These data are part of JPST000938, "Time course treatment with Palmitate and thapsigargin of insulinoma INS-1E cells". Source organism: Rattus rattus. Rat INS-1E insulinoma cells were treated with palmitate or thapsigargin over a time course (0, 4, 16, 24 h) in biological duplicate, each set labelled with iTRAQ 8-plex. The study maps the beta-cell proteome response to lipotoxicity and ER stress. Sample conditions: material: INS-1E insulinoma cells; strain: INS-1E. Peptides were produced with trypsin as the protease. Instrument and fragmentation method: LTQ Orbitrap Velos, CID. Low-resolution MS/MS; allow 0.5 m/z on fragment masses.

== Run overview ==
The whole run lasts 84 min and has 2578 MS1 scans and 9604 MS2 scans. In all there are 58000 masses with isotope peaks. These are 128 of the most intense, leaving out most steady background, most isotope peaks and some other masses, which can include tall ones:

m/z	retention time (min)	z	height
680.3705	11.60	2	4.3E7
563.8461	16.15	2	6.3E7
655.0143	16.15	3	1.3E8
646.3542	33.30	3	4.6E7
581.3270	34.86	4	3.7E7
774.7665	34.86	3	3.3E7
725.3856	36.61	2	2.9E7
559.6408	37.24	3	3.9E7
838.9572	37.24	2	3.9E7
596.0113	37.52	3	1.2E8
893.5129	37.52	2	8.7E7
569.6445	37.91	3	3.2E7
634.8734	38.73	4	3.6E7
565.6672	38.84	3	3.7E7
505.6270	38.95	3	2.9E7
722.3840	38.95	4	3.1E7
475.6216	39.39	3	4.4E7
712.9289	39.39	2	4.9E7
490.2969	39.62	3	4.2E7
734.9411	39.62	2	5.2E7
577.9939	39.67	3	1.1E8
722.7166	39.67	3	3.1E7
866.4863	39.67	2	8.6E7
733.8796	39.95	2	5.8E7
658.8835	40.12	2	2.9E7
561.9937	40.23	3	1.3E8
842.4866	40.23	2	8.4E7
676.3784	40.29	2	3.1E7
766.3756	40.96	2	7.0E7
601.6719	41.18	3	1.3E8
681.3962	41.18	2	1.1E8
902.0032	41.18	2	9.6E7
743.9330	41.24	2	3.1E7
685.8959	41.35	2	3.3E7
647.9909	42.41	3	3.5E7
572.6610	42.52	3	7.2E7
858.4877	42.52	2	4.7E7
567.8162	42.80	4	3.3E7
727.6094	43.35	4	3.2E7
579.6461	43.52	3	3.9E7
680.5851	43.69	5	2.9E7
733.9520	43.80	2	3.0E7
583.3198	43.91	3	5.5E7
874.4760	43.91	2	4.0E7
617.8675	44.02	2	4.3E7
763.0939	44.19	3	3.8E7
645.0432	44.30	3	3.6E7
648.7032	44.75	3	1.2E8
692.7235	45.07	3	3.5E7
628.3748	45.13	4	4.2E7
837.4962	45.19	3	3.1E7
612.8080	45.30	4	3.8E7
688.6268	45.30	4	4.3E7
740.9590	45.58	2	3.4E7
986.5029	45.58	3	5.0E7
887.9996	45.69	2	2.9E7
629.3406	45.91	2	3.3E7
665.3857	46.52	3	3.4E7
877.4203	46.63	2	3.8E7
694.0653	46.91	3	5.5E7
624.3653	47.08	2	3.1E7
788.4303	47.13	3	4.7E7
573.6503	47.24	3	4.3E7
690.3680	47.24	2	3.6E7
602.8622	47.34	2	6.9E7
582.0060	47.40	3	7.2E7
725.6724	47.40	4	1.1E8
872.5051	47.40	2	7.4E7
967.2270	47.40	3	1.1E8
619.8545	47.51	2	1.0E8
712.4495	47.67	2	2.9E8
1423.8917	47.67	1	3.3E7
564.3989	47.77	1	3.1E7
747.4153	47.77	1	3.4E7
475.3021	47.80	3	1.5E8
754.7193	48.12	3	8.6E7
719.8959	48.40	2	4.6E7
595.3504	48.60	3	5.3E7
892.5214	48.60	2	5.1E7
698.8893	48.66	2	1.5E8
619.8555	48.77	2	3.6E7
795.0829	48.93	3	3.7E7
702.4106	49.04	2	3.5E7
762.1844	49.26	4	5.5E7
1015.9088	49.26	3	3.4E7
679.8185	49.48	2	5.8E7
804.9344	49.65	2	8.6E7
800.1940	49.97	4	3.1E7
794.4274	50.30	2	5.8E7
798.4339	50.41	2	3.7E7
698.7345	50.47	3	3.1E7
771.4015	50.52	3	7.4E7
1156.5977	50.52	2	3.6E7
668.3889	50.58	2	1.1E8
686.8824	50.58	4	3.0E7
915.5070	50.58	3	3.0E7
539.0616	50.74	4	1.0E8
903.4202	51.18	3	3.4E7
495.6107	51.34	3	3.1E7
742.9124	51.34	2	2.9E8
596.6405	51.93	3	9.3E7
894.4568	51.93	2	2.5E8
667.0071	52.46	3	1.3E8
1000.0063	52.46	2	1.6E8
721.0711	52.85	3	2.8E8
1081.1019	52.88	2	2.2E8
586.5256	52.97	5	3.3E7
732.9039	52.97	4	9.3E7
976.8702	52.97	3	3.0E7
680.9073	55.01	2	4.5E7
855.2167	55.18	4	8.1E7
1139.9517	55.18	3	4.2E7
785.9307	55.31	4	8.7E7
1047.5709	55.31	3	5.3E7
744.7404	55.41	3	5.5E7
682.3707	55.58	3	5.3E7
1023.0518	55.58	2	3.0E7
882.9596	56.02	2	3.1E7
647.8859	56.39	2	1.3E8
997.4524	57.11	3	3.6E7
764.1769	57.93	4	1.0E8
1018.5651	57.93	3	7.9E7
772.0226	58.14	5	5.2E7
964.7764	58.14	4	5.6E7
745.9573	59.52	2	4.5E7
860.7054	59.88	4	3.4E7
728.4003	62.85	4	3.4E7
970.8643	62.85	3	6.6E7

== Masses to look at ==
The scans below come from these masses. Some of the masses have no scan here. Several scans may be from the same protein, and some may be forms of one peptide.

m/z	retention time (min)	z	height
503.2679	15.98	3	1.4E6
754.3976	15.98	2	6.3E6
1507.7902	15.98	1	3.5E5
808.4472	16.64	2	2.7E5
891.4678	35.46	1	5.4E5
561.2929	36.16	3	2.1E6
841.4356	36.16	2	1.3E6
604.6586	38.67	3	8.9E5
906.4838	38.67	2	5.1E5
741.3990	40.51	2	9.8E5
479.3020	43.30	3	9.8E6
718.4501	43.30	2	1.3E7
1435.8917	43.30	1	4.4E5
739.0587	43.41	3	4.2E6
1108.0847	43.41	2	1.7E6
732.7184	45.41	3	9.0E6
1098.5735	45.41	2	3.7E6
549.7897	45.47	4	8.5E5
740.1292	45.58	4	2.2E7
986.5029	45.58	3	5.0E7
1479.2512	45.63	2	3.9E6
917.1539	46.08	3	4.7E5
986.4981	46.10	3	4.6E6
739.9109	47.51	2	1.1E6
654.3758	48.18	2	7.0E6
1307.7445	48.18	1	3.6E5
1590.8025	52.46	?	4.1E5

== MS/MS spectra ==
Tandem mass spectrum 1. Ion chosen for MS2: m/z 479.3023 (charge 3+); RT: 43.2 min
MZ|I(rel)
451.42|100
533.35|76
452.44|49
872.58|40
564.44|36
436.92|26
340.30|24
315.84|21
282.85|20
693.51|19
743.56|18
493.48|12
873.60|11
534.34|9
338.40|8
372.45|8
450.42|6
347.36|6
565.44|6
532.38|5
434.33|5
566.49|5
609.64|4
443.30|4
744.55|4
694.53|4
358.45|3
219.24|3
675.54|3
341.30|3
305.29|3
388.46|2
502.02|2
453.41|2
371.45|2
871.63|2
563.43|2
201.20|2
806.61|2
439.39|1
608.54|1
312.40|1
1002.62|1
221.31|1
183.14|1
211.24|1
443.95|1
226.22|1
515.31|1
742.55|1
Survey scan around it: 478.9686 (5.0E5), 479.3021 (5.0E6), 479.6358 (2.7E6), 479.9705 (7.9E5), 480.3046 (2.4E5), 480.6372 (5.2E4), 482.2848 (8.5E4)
Candidate: (+304.21)-EVPIEIK(+304.21)
Match confidence: 0.99
Next best: none close
Source protein: Acyl-coenzyme A thioesterase 8 (Acot8, Q8VHK0, Rattus norvegicus)
Fragment ions: {"282.85": "y2^2", "315.84": "b3^2", "347.36": "y3^2", "372.45": "b4^2", "434.33": "b1", "436.92": "b5^2", "451.42": "y1", "493.48": "b6^2", "502.02": "y6^2", "533.35": "b2", "534.34": "b2 13C", "564.44": "y2", "565.44": "y2 13C", "675.54": "y3-18", "693.51": "y3", "694.53": "y3 13C", "743.56": "b4", "744.55": "b4 13C", "806.61": "y4", "872.58": "b5", "873.60": "b5 13C"}

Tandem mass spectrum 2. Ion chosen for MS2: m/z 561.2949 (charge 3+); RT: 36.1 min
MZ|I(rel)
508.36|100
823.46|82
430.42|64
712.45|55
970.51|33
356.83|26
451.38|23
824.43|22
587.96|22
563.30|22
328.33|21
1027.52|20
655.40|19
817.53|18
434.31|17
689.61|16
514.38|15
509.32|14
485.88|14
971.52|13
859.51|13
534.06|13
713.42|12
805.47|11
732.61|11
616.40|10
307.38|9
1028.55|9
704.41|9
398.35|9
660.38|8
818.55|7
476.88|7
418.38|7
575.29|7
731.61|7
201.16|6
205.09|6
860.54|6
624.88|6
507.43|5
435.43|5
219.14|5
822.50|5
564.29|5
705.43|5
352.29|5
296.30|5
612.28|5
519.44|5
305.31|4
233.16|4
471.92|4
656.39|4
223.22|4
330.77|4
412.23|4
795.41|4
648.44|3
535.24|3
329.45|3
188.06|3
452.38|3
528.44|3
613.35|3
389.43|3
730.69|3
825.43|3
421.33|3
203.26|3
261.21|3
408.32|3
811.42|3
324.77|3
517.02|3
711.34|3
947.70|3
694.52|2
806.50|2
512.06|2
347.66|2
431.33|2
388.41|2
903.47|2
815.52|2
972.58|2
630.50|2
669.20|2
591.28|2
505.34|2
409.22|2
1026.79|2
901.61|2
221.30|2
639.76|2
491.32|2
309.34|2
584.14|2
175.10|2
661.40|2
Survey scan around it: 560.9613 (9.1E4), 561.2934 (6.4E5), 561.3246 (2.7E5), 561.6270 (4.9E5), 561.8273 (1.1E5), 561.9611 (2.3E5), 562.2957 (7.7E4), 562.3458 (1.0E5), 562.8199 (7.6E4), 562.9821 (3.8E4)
Candidate: (+304.21)-EEPYFGM(+15.99)GK(+304.21)
Match confidence: 0.99
Next best: none close
Source protein: Alpha-ketoglutarate-dependent dioxygenase FTO (Fto, Q2A121, Rattus norvegicus)
Fragment ions: {"328.33": "y3^2", "356.83": "y4^2", "430.42": "y5^2", "434.31": "b1", "435.43": "b1 13C", "451.38": "y1", "452.38": "y1 13C", "485.88": "b5^2", "491.32": "y2-17", "508.36": "y2", "509.32": "y2 13C", "514.38": "b6^2", "563.30": "b2", "564.29": "b2 13C", "587.96": "b7^2", "624.88": "y8^2", "655.40": "y3", "656.39": "y3 13C", "660.38": "b3", "661.40": "b3 13C", "712.45": "y4", "713.42": "y4 13C", "805.47": "b4-18", "806.50": "b4-18 13C", "823.46": "b4", "824.43": "b4 13C", "859.51": "y5", "860.54": "y5 13C", "970.51": "b5", "971.52": "b5 13C", "1027.52": "b6", "1028.55": "b6 13C"}

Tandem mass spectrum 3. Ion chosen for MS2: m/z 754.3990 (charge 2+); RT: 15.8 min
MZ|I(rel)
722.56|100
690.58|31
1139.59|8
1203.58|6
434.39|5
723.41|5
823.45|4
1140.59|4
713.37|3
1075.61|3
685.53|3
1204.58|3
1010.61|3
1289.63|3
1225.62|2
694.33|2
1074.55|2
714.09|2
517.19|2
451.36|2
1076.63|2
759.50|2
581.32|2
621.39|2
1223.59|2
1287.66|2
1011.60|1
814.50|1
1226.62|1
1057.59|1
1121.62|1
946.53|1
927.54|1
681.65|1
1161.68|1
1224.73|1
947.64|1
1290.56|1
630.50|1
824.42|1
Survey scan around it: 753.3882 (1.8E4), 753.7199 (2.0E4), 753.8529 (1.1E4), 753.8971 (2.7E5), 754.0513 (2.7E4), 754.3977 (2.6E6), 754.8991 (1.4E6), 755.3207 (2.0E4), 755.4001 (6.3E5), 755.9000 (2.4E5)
Candidate: (+304.21)-EM(+15.99)IESM(+15.99)K(+304.21)
Match confidence: 0.90
Next best: none close
Source protein: proton-translocating NAD(P)(+) transhydrogenase (Nnt, A0A8I6A0P0, Rattus norvegicus)
Fragment ions: {"451.36": "y1", "685.53": "y3", "694.33": "b3", "823.45": "b4", "824.42": "b4 13C", "1074.55": "y6"}

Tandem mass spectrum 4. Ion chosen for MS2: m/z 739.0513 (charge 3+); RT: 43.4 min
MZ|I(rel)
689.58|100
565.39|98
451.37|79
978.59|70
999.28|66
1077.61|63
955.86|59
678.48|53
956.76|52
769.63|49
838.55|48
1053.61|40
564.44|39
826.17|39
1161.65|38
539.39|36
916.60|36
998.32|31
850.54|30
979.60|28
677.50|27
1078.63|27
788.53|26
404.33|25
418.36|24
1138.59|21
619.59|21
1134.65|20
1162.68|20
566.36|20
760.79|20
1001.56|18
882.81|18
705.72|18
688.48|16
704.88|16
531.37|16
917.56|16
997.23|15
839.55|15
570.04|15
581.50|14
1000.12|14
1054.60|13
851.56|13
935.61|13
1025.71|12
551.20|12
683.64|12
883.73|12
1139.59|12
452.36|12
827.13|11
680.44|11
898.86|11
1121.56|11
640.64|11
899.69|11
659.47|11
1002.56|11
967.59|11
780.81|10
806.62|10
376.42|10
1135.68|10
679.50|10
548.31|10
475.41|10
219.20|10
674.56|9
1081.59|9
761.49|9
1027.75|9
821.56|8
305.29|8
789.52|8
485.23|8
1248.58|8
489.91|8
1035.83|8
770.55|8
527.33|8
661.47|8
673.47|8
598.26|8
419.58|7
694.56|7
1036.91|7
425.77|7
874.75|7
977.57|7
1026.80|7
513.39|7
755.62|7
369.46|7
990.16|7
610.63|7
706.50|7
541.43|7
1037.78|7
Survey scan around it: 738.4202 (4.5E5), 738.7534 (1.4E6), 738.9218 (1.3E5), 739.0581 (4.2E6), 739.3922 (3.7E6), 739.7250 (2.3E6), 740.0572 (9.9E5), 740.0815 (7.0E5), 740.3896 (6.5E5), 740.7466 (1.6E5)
Candidate: (+304.21)-VM(+15.99)EGLQVGNEC(+57.02)LNK(+304.21)
Match confidence: 0.90
Next best: none close
Source protein: Charged multivesicular body protein 6 (Chmp6, A0A8I6AQ75, Rattus norvegicus)
Fragment ions: {"376.42": "a1", "404.33": "b1", "425.77": "b5^2", "451.37": "y1", "452.36": "y1 13C", "539.39": "b7^2", "541.43": "y6^2", "565.39": "y2", "566.36": "y2 13C", "570.04": "y7^2", "619.59": "y8^2", "661.47": "y3-17", "678.48": "y3", "679.50": "y3 13C", "680.44": "b3", "683.64": "y9^2", "689.58": "b10^2", "769.63": "b11^2", "826.17": "b12^2", "838.55": "y4", "839.55": "y4 13C", "850.54": "b5", "851.56": "b5 13C", "967.59": "y5", "978.59": "b6", "979.60": "b6 13C", "1077.61": "b7", "1078.63": "b7 13C", "1081.59": "y6", "1121.56": "y7-17", "1134.65": "b8", "1135.68": "b8 13C", "1138.59": "y7", "1139.59": "y7 13C"}

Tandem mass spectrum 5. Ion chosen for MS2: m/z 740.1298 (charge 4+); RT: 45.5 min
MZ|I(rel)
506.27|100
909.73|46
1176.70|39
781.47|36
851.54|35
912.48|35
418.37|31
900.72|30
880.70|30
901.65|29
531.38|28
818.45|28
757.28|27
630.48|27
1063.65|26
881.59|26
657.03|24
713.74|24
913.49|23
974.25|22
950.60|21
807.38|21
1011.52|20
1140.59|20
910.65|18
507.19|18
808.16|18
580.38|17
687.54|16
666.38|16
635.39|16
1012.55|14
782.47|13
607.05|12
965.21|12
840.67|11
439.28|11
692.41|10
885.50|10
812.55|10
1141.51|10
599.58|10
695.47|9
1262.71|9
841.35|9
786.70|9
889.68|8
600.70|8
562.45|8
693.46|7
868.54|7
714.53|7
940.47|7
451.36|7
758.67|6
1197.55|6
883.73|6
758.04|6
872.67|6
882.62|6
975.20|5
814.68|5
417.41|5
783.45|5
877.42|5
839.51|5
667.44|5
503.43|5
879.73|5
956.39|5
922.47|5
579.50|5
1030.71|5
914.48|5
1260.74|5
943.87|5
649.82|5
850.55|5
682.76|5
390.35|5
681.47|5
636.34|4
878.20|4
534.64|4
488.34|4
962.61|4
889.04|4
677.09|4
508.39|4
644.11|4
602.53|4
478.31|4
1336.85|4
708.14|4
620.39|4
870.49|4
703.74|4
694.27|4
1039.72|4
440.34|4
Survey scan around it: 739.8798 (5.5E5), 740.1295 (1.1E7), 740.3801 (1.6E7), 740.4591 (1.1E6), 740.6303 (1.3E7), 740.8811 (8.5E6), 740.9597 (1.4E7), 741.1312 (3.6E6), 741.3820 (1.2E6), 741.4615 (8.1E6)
Candidate: (+42.01)-SYGRPPPDVEGM(+15.99)TSLK(+304.21)VDNLTYR
Match confidence: 0.99
Next best: none close
Source protein: Serine/arginine-rich splicing factor 2 (Srsf2, Q6PDU1, Rattus norvegicus)
Fragment ions: {"439.28": "y3", "440.34": "y3 13C", "488.34": "b4-18", "506.27": "b4", "507.19": "b4 13C", "599.58": "b11^2", "607.05": "y13^3", "657.03": "y8^2", "666.38": "y5", "667.44": "y5 13C", "781.47": "y6", "782.47": "y6 13C", "807.38": "y11^2", "818.45": "y19^3", "840.67": "b20^3", "880.70": "y7 or y12^2", "900.72": "y13-18^2", "909.73": "y13^2", "912.48": "b8", "913.49": "b8 13C", "965.21": "y14-18^2", "974.25": "y14^2", "1011.52": "b9", "1012.55": "b9 13C", "1039.72": "b16^2", "1140.59": "b10", "1141.51": "b10 13C", "1197.55": "b11"}

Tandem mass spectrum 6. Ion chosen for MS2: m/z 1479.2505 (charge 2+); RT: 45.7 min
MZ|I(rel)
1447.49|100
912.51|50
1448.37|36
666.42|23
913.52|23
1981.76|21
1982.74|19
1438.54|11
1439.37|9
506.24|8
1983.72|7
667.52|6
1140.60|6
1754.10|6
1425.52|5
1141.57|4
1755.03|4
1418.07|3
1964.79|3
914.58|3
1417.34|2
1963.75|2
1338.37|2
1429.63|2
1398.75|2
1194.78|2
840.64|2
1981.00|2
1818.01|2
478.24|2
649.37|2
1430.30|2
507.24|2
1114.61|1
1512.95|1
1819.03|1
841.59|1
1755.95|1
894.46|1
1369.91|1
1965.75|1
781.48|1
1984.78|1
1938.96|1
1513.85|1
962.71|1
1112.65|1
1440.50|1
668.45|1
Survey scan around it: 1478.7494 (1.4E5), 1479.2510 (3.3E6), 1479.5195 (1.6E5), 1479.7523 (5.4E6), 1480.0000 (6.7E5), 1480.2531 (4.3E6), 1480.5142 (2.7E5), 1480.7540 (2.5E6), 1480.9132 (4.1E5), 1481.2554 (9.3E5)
Same neutral mass as scan 5, at another charge and at about the same time. Shared peaks include that scan's b4, b8, b10, y5 and y6.
Candidate: (+42.01)-SYGRPPPDVEGM(+15.99)TSLK(+304.21)VDNLTYR
Match confidence: 0.90
Next best: none close
Source protein: Serine/arginine-rich splicing factor 2 (Srsf2, Q6PDU1, Rattus norvegicus)
Fragment ions: {"506.24": "b4", "507.24": "b4 13C", "666.42": "y5", "667.52": "y5 13C", "781.48": "y6", "894.46": "b8-18", "912.51": "b8", "913.52": "b8 13C", "1140.60": "b10", "1141.57": "b10 13C", "1512.95": "y10", "1513.85": "y10 13C"}

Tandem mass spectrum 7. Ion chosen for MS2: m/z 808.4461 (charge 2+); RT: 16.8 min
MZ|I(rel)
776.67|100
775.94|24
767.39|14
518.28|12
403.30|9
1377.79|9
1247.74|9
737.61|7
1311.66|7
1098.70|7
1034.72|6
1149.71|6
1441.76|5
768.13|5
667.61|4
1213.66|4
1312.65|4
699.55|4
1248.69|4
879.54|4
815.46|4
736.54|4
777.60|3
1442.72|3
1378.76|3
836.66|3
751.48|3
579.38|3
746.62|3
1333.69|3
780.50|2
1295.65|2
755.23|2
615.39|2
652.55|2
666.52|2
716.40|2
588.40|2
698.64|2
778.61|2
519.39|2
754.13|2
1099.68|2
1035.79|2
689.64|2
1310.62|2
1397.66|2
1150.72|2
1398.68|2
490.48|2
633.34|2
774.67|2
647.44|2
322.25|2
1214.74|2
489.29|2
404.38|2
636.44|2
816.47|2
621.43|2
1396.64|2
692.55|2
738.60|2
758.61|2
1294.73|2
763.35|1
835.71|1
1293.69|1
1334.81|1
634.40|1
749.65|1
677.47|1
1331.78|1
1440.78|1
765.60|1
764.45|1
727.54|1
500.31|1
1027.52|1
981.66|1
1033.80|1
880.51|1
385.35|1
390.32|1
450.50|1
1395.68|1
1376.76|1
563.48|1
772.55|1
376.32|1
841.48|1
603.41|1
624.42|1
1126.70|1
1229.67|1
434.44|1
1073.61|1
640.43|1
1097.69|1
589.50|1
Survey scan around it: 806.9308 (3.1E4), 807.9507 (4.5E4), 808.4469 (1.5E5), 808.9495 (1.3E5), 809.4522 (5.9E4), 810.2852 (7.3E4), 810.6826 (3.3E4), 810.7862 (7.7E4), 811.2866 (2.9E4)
Candidate: (+304.21)-K(+304.21)VM(+15.99)DDLDR
Match confidence: 0.90
Next best: none close
Source protein: Alanine--tRNA ligase, cytoplasmic (Aars1, P50475, Rattus norvegicus)
Fragment ions: {"403.30": "y3", "404.38": "y3 13C", "518.28": "y4", "519.39": "y4 13C", "615.39": "y5-18", "737.61": "b1", "738.60": "b1 13C", "780.50": "y6", "836.66": "b2", "879.54": "y7", "880.51": "y7 13C", "1098.70": "b4", "1099.68": "b4 13C", "1213.66": "b5", "1214.74": "b5 13C", "1441.76": "b7", "1442.72": "b7 13C"}

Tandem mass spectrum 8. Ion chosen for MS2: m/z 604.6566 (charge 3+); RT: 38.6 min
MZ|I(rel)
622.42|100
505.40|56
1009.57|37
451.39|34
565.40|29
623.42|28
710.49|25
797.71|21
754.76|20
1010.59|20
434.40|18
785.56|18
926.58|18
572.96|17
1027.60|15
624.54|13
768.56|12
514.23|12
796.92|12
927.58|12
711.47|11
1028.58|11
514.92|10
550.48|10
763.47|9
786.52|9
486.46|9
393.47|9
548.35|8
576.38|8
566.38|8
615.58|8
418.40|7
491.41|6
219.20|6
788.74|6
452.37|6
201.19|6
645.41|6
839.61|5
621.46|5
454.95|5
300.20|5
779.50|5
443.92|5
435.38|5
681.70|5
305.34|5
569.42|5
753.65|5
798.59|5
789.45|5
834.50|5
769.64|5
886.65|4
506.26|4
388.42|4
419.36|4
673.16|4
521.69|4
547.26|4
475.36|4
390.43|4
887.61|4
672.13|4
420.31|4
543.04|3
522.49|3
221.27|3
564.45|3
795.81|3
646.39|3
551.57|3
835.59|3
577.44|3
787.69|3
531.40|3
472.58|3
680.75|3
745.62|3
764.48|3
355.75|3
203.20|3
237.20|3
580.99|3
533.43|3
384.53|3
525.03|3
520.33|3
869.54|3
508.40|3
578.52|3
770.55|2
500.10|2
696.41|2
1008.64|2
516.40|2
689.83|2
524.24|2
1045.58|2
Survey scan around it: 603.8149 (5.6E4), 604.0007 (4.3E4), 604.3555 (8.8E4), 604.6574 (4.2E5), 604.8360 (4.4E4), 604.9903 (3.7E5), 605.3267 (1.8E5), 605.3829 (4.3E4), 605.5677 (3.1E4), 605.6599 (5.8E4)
Candidate: (+304.21)-EYLSETYGNK(+304.21)
Match confidence: 0.99
Next best: none close
Source protein: Transcription factor EB (Tfeb, A0A8I6ATP3, Rattus norvegicus)
Fragment ions: {"393.47": "y4^2", "434.40": "b1 or y1-17", "451.39": "y1", "452.37": "y1 13C", "505.40": "b6-18^2", "508.40": "y6^2", "514.23": "b6^2", "548.35": "y2-17", "565.40": "y2", "566.38": "y2 13C", "569.42": "a2", "622.42": "y3", "623.42": "y3 13C", "710.49": "b3", "711.47": "b3 13C", "768.56": "y4-17", "769.64": "y4-17 13C", "779.50": "b4-18", "785.56": "y4", "786.52": "y4 13C", "886.65": "y5", "926.58": "b5", "927.58": "b5 13C", "1009.57": "b6-18", "1010.59": "b6-18 13C", "1027.60": "b6", "1028.58": "b6 13C"}

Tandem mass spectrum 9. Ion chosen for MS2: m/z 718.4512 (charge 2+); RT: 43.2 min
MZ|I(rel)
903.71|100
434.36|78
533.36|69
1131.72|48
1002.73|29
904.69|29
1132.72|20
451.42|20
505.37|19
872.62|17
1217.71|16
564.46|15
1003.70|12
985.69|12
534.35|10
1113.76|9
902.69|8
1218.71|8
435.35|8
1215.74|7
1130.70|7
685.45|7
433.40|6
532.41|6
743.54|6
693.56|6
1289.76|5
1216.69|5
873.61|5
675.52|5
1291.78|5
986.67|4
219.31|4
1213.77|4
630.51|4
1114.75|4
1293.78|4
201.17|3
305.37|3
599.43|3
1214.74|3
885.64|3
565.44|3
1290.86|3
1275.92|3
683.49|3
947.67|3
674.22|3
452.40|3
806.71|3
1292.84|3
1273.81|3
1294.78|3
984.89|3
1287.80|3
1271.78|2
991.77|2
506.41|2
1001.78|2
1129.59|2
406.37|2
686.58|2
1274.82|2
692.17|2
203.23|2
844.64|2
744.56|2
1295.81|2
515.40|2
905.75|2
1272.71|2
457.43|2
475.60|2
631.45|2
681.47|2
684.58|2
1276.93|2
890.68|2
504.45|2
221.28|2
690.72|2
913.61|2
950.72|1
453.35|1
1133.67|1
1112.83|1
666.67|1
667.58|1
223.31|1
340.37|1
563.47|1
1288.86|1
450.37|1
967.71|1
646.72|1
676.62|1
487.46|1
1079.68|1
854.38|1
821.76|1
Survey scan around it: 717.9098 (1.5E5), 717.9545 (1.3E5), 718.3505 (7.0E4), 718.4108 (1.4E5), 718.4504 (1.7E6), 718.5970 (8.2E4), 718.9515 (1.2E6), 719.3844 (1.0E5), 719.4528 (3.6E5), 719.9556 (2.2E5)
The same neutral mass as scan 1, at another charge and at about the same time. The peaks in common include scan 1's b1, b2, b4, b5, y1, y2, y3 and y4.
Candidate: (+304.21)-EVPIEIK(+304.21)
Match confidence: 0.98
Next best: none close
Source protein: Acyl-coenzyme A thioesterase 8 (Acot8, Q8VHK0, Rattus norvegicus)
Fragment ions: {"406.37": "a1", "433.40": "y1-18", "434.36": "b1", "435.35": "b1 13C", "451.42": "y1", "505.37": "a2", "533.36": "b2", "534.35": "b2 13C", "564.46": "y2", "565.44": "y2 13C", "630.51": "b3", "631.45": "b3 13C", "675.52": "y3-18", "676.62": "y3-18 13C", "693.56": "y3", "743.54": "b4", "744.56": "b4 13C", "806.71": "y4", "844.64": "a5", "872.62": "b5", "873.61": "b5 13C", "885.64": "y5-18", "903.71": "y5", "904.69": "y5 13C", "985.69": "b6", "986.67": "b6 13C", "1002.73": "y6", "1003.70": "y6 13C"}

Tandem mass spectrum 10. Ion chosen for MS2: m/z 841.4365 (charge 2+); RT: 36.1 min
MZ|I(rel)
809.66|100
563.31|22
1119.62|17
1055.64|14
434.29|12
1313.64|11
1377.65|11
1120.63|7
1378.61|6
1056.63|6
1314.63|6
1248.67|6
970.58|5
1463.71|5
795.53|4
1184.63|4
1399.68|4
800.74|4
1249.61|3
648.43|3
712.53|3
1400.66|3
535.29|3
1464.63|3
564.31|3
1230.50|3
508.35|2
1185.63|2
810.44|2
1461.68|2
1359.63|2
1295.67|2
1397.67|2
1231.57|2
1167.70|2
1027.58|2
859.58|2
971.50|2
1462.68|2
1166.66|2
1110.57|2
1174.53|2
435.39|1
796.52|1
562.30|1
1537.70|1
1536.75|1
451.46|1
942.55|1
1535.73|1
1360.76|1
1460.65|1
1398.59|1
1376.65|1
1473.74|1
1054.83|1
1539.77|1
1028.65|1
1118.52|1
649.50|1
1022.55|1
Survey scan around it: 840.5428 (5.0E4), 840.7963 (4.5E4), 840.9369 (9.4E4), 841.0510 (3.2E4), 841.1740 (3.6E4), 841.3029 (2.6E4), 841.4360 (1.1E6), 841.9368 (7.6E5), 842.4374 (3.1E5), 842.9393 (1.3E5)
Same neutral mass as scan 2, in a different charge state and at about the same time. Shared peaks include scan 2's b1, b2, b5, b6, y2 and y4.
Candidate: (+304.21)-EEPYFGM(+15.99)GK(+304.21)
Match confidence: 0.99
Next best: none close
Source protein: Alpha-ketoglutarate-dependent dioxygenase FTO (Fto, Q2A121, Rattus norvegicus)
Fragment ions: {"434.29": "b1", "435.39": "b1 13C", "508.35": "y2", "535.29": "a2", "563.31": "b2", "564.31": "b2 13C", "712.53": "y4", "795.53": "a4", "970.58": "b5", "971.50": "b5 13C", "1027.58": "b6", "1028.65": "b6 13C", "1119.62": "y7", "1120.63": "y7 13C", "1174.53": "b7", "1248.67": "y8", "1249.61": "y8 13C"}

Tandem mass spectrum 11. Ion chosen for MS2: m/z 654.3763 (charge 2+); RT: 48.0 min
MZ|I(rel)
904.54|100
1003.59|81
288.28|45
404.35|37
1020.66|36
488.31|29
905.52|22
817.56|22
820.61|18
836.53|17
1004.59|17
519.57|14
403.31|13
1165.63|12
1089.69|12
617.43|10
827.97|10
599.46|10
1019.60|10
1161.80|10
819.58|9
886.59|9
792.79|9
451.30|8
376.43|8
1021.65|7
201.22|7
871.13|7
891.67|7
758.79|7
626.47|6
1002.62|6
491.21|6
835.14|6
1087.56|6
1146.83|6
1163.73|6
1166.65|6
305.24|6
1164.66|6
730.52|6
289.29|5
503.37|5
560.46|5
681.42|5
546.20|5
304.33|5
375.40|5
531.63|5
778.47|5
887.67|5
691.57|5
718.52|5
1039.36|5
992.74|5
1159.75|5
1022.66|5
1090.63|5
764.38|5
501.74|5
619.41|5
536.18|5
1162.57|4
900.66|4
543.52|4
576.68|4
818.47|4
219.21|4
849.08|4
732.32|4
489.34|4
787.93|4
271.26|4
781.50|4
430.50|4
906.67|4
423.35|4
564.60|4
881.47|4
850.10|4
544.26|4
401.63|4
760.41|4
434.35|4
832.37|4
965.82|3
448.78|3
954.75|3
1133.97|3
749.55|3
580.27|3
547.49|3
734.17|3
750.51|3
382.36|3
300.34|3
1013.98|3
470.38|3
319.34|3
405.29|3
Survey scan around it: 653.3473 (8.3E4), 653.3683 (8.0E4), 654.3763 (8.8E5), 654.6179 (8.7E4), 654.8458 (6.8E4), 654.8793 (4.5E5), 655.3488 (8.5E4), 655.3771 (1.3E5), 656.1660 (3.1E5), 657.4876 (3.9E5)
Candidate: (+304.21)-VSSLEAELR
Match confidence: 0.99
Next best: none close
Source protein: Golgin subfamily A member 4 (Golga4, Q5U4E6, Rattus norvegicus)
Fragment ions: {"271.26": "y2-17", "288.28": "y2", "376.43": "a1", "404.35": "b1", "405.29": "b1 13C", "470.38": "y4-18", "488.31": "y4", "489.34": "y4 13C", "560.46": "b3-18", "599.46": "y5-18", "617.43": "y5", "691.57": "b4", "730.52": "y6", "817.56": "y7", "818.47": "y7 13C", "820.61": "b5", "886.59": "y8-18", "887.67": "y8-18 13C", "891.67": "b6", "904.54": "y8", "905.52": "y8 13C", "1002.62": "b7-18", "1020.66": "b7", "1021.65": "b7 13C"}

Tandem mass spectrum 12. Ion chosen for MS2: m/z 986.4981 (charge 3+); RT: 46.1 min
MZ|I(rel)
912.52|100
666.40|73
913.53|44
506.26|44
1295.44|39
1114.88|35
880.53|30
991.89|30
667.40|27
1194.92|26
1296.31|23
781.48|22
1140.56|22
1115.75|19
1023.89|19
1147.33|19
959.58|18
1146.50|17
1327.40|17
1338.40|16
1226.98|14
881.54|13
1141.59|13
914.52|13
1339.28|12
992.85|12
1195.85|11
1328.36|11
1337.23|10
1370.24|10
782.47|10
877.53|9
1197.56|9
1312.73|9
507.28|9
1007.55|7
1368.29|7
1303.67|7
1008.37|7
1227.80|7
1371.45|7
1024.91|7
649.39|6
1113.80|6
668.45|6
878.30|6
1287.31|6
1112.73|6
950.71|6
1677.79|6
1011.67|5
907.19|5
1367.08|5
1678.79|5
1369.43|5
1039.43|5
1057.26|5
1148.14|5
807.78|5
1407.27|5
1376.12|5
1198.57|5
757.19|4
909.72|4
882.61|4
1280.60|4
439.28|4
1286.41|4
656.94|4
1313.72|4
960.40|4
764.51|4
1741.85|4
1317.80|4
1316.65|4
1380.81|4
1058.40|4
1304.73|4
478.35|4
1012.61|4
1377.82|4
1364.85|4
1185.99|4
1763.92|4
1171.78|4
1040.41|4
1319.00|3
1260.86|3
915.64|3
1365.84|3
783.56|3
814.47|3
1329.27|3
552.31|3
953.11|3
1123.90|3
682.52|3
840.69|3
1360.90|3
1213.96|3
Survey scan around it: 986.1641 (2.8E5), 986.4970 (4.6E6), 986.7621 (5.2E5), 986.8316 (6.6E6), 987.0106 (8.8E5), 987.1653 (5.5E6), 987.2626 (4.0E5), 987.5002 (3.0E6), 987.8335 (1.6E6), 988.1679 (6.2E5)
Same neutral mass as scan 6, in a different charge state and at about the same time. The peaks in common include that scan's b4, b8, b10, y5 and y6.
Candidate: (+42.01)-SYGRPPPDVEGM(+15.99)TSLK(+304.21)VDNLTYR
Match confidence: 0.99
Next best: none close
Source protein: Serine/arginine-rich splicing factor 2 (Srsf2, Q6PDU1, Rattus norvegicus)
Fragment ions: {"439.28": "y3", "506.26": "b4", "507.28": "b4 13C", "552.31": "y4", "649.39": "y5-17", "656.94": "y8^2", "666.40": "y5", "667.40": "y5 13C", "781.48": "y6", "782.47": "y6 13C", "880.53": "y7", "881.54": "y7 13C", "909.72": "y13^2", "912.52": "b8", "913.53": "b8 13C", "1011.67": "b9", "1012.61": "b9 13C", "1023.89": "y15^2", "1140.56": "b10", "1141.59": "b10 13C", "1146.50": "b18^2", "1194.92": "b19-18^2", "1197.56": "b11", "1198.57": "b11 13C", "1226.98": "y19^2", "1312.73": "y8", "1313.72": "y8 13C"}

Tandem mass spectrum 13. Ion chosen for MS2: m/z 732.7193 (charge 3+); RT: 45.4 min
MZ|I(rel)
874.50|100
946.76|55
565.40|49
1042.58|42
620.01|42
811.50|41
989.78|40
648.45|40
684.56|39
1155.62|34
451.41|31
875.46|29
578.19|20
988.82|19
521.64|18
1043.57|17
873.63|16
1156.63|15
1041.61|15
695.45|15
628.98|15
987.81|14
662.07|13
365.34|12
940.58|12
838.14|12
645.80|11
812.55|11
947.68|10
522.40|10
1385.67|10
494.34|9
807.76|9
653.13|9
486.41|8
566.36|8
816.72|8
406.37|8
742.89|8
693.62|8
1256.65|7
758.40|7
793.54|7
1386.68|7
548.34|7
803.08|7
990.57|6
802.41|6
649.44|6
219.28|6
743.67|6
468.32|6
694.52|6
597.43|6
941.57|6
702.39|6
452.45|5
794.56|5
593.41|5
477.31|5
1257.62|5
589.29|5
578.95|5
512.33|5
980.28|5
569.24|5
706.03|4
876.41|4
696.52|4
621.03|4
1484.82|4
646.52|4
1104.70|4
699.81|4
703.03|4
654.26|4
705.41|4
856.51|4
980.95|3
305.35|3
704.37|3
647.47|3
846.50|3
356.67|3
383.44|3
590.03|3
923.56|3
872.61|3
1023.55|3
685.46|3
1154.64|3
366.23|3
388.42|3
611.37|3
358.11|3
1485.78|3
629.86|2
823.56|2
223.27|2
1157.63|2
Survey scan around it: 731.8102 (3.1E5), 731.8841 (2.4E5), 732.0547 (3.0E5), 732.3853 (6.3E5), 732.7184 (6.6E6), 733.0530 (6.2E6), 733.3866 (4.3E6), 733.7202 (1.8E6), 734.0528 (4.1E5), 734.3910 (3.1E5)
Candidate: (+304.21)-YEGGYPALTEVM(+15.99)NK(+304.21)
Match confidence: 0.99
Next best: none close
Source protein: Glioblastoma amplified sequence (Nipsnap2, Q5RK08, Rattus norvegicus)
Fragment ions: {"406.37": "y4^2", "451.41": "y1", "452.45": "y1 13C", "468.32": "b1", "486.41": "b6^2", "521.64": "b7^2 or y6^2", "548.34": "y2-17", "565.40": "y2", "566.36": "y2 13C", "578.19": "y7^2 or b8^2", "597.43": "b2", "620.01": "b9-18^2", "628.98": "b9^2", "653.13": "y9-18^2", "662.07": "y9^2", "684.56": "b10-18^2", "695.45": "y3-17", "696.52": "y3-17 13C", "742.89": "b11^2", "793.54": "y4-18", "811.50": "y4", "812.55": "y4 13C", "816.72": "b12^2", "846.50": "a5", "873.63": "b13^2", "874.50": "b5", "875.46": "b5 13C", "923.56": "y5-17", "940.58": "y5", "941.57": "y5 13C", "1041.61": "y6", "1042.58": "b7", "1043.57": "b7 13C", "1154.64": "y7", "1155.62": "b8", "1156.63": "b8 13C", "1256.65": "b9", "1257.62": "b9 13C", "1385.67": "b10", "1386.68": "b10 13C", "1484.82": "b11"}

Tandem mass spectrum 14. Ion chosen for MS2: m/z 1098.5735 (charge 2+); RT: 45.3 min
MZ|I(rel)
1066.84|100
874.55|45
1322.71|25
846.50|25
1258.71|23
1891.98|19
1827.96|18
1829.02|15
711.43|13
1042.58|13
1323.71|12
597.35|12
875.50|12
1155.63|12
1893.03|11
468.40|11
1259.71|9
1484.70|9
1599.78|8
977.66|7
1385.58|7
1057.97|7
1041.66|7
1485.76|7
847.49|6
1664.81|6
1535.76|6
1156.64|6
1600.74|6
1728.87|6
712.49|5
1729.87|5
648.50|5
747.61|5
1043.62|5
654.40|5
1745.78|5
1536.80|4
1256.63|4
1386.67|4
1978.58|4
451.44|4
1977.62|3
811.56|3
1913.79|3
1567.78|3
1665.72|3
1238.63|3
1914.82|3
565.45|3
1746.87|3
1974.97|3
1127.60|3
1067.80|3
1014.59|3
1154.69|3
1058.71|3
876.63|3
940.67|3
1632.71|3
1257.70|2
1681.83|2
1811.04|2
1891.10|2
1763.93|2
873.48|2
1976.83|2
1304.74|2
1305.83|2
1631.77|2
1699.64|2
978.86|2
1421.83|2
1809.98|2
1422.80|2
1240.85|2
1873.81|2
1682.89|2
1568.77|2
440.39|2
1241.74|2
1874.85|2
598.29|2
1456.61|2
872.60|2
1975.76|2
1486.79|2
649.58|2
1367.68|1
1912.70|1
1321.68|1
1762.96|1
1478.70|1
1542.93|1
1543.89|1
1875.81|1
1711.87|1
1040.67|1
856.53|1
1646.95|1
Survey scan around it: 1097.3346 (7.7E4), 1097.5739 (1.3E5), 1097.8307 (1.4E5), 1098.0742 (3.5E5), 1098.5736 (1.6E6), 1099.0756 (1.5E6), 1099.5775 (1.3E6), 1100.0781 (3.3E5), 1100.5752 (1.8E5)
Same neutral mass as scan 13, in a different charge state and at about the same time. Shared peaks include scan 13's b10, b11, y1, y2, y4, y5, y6 and y7.
Candidate: (+304.21)-YEGGYPALTEVM(+15.99)NK(+304.21)
Match confidence: 0.99
Next best: none close
Source protein: Glioblastoma amplified sequence (Nipsnap2, Q5RK08, Rattus norvegicus)
Fragment ions: {"451.44": "y1", "468.40": "b1", "565.45": "y2", "597.35": "b2", "598.29": "b2 13C", "654.40": "b3", "711.43": "b4", "811.56": "y4", "846.50": "a5", "874.55": "b5", "875.50": "b5 13C", "940.67": "y5", "1014.59": "a7", "1041.66": "y6", "1042.58": "b7", "1043.62": "b7 13C", "1127.60": "a8", "1154.69": "y7", "1155.63": "b8", "1156.64": "b8 13C", "1238.63": "b9-18", "1256.63": "b9", "1257.70": "b9 13C", "1304.74": "y9-18", "1322.71": "y9", "1323.71": "y9 13C", "1385.58": "b10", "1386.67": "b10 13C", "1484.70": "b11", "1599.78": "y12", "1600.74": "y12 13C", "1631.77": "b12", "1632.71": "b12 13C", "1745.78": "b13", "1746.87": "b13 13C"}

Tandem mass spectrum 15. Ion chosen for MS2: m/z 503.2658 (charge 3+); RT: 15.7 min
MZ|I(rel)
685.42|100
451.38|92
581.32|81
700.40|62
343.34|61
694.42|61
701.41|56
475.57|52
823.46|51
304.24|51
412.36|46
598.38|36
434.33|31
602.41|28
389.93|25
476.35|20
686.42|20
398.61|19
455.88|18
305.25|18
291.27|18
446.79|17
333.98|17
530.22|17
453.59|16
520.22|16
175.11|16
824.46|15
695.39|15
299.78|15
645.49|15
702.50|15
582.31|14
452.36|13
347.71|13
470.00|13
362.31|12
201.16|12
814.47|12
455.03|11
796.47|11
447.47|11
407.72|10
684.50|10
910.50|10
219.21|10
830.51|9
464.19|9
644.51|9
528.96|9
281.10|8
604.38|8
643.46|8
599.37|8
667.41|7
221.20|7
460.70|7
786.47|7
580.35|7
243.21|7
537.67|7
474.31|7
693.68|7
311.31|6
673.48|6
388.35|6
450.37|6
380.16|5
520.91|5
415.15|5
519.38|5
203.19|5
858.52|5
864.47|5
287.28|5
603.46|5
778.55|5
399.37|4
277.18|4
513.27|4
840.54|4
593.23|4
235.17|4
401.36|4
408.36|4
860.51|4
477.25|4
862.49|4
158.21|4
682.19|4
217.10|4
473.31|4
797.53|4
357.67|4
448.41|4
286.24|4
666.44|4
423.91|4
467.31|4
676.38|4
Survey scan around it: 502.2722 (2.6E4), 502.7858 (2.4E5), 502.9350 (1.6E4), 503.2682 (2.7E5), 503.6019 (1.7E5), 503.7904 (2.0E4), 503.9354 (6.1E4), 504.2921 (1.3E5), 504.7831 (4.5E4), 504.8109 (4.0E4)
The same neutral mass as scan 3, at another charge and at about the same time. The peaks in common include scan 3's b3, b4, y1 and y3.
Candidate: (+304.21)-EM(+15.99)IESM(+15.99)K(+304.21)
Match confidence: 0.90
Next best: none close
Source protein: proton-translocating NAD(P)(+) transhydrogenase (Nnt, A0A8I6A0P0, Rattus norvegicus)
Fragment ions: {"299.78": "y2^2", "343.34": "y3^2", "407.72": "y4^2", "412.36": "b4^2", "434.33": "b1", "446.79": "b5-18^2", "451.38": "y1", "452.36": "y1 13C", "580.35": "y2-18", "581.32": "b2", "582.31": "b2 13C", "598.38": "y2", "599.37": "y2 13C", "666.44": "a3", "667.41": "y3-18", "676.38": "b3-18", "685.42": "y3", "686.42": "y3 13C", "694.42": "b3", "695.39": "b3 13C", "796.47": "y4-18", "797.53": "y4-18 13C", "814.47": "y4", "823.46": "b4", "824.46": "b4 13C", "910.50": "b5"}

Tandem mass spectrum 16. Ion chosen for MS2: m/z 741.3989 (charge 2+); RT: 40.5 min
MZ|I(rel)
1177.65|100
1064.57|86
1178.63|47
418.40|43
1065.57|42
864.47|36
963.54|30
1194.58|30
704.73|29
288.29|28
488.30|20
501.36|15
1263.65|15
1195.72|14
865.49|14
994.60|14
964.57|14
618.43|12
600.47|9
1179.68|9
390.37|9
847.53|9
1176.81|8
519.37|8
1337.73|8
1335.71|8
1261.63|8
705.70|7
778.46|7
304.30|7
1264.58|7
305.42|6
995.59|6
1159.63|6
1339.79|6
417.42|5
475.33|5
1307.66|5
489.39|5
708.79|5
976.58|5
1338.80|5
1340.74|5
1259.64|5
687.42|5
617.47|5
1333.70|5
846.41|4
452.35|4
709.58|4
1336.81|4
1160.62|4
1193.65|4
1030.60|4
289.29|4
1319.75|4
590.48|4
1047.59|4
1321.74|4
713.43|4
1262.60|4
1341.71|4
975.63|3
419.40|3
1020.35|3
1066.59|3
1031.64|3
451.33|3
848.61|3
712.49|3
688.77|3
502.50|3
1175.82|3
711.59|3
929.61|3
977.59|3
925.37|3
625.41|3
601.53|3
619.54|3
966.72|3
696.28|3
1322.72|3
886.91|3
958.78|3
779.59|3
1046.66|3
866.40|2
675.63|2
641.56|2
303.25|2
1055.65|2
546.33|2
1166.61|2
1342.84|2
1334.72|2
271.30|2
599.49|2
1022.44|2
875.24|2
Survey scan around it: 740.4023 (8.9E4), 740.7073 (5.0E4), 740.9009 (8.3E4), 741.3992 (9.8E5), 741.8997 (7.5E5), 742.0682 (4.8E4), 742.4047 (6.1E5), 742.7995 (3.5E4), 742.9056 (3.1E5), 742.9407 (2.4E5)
Candidate: (+304.21)-LTVC(+57.02)SEAELR
Match confidence: 0.99
Next best: none close
Source protein: Pericentriolar material 1 (Pcm1, A0A8I5ZUW5, Rattus norvegicus)
Fragment ions: {"271.30": "y2-17", "288.29": "y2", "390.37": "a1", "417.42": "y3", "418.40": "b1", "419.40": "b1 13C", "488.30": "y4", "489.39": "y4 13C", "501.36": "b2-18", "502.50": "b2-18 13C", "519.37": "b2", "590.48": "a3", "600.47": "b3-18", "601.53": "b3-18 13C", "617.47": "y5", "618.43": "b3", "619.54": "b3 13C", "687.42": "y6-17", "778.46": "b4", "779.59": "b4 13C", "846.41": "y7-18", "847.53": "b5-18", "848.61": "b5-18 13C", "864.47": "y7", "963.54": "y8", "964.57": "y8 13C", "976.58": "b6-18", "977.59": "b6-18 13C", "994.60": "b6", "995.59": "b6 13C", "1064.57": "y9", "1194.58": "b8", "1195.72": "b8 13C", "1307.66": "b9"}

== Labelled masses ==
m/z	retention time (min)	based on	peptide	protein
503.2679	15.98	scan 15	(+304.21)-EM(+15.99)IESM(+15.99)K(+304.21)	Nnt
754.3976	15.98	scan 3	(+304.21)-EM(+15.99)IESM(+15.99)K(+304.21)	Nnt
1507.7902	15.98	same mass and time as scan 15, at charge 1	(+304.21)-EM(+15.99)IESM(+15.99)K(+304.21)	Nnt
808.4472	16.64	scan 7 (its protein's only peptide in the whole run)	(+304.21)-K(+304.21)VM(+15.99)DDLDR	Aars1 (rests on one peptide)
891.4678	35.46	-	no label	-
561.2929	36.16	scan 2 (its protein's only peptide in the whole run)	(+304.21)-EEPYFGM(+15.99)GK(+304.21)	Fto (rests on one peptide)
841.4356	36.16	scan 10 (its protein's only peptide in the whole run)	(+304.21)-EEPYFGM(+15.99)GK(+304.21)	Fto (rests on one peptide)
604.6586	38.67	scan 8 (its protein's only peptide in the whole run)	(+304.21)-EYLSETYGNK(+304.21)	Tfeb (rests on one peptide)
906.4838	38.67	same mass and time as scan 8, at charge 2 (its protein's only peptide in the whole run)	(+304.21)-EYLSETYGNK(+304.21)	Tfeb (rests on one peptide)
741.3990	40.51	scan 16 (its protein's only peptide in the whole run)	(+304.21)-LTVC(+57.02)SEAELR	Pcm1 (rests on one peptide)
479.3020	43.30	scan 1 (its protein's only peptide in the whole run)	(+304.21)-EVPIEIK(+304.21)	Acot8 (rests on one peptide)
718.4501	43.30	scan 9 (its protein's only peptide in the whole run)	(+304.21)-EVPIEIK(+304.21)	Acot8 (rests on one peptide)
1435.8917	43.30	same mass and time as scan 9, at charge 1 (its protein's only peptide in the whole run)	(+304.21)-EVPIEIK(+304.21)	Acot8 (rests on one peptide)
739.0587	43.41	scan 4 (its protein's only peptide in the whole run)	(+304.21)-VM(+15.99)EGLQVGNEC(+57.02)LNK(+304.21)	Chmp6 (rests on one peptide)
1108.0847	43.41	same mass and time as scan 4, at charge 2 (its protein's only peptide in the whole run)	(+304.21)-VM(+15.99)EGLQVGNEC(+57.02)LNK(+304.21)	Chmp6 (rests on one peptide)
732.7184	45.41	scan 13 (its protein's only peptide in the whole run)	(+304.21)-YEGGYPALTEVM(+15.99)NK(+304.21)	Nipsnap2 (rests on one peptide)
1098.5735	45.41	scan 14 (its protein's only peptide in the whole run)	(+304.21)-YEGGYPALTEVM(+15.99)NK(+304.21)	Nipsnap2 (rests on one peptide)
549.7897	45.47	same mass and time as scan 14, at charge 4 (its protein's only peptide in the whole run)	(+304.21)-YEGGYPALTEVM(+15.99)NK(+304.21)	Nipsnap2 (rests on one peptide)
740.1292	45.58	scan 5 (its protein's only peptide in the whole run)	(+42.01)-SYGRPPPDVEGM(+15.99)TSLK(+304.21)VDNLTYR	Srsf2 (rests on one peptide)
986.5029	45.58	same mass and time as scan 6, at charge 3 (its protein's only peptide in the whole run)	(+42.01)-SYGRPPPDVEGM(+15.99)TSLK(+304.21)VDNLTYR	Srsf2 (rests on one peptide)
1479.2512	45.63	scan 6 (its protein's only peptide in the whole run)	(+42.01)-SYGRPPPDVEGM(+15.99)TSLK(+304.21)VDNLTYR	Srsf2 (rests on one peptide)
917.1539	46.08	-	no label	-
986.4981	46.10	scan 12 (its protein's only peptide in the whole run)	(+42.01)-SYGRPPPDVEGM(+15.99)TSLK(+304.21)VDNLTYR	Srsf2 (rests on one peptide)
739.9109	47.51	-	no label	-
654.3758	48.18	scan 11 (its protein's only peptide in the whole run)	(+304.21)-VSSLEAELR	Golga4 (rests on one peptide)
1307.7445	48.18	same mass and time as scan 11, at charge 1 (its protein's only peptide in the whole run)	(+304.21)-VSSLEAELR	Golga4 (rests on one peptide)
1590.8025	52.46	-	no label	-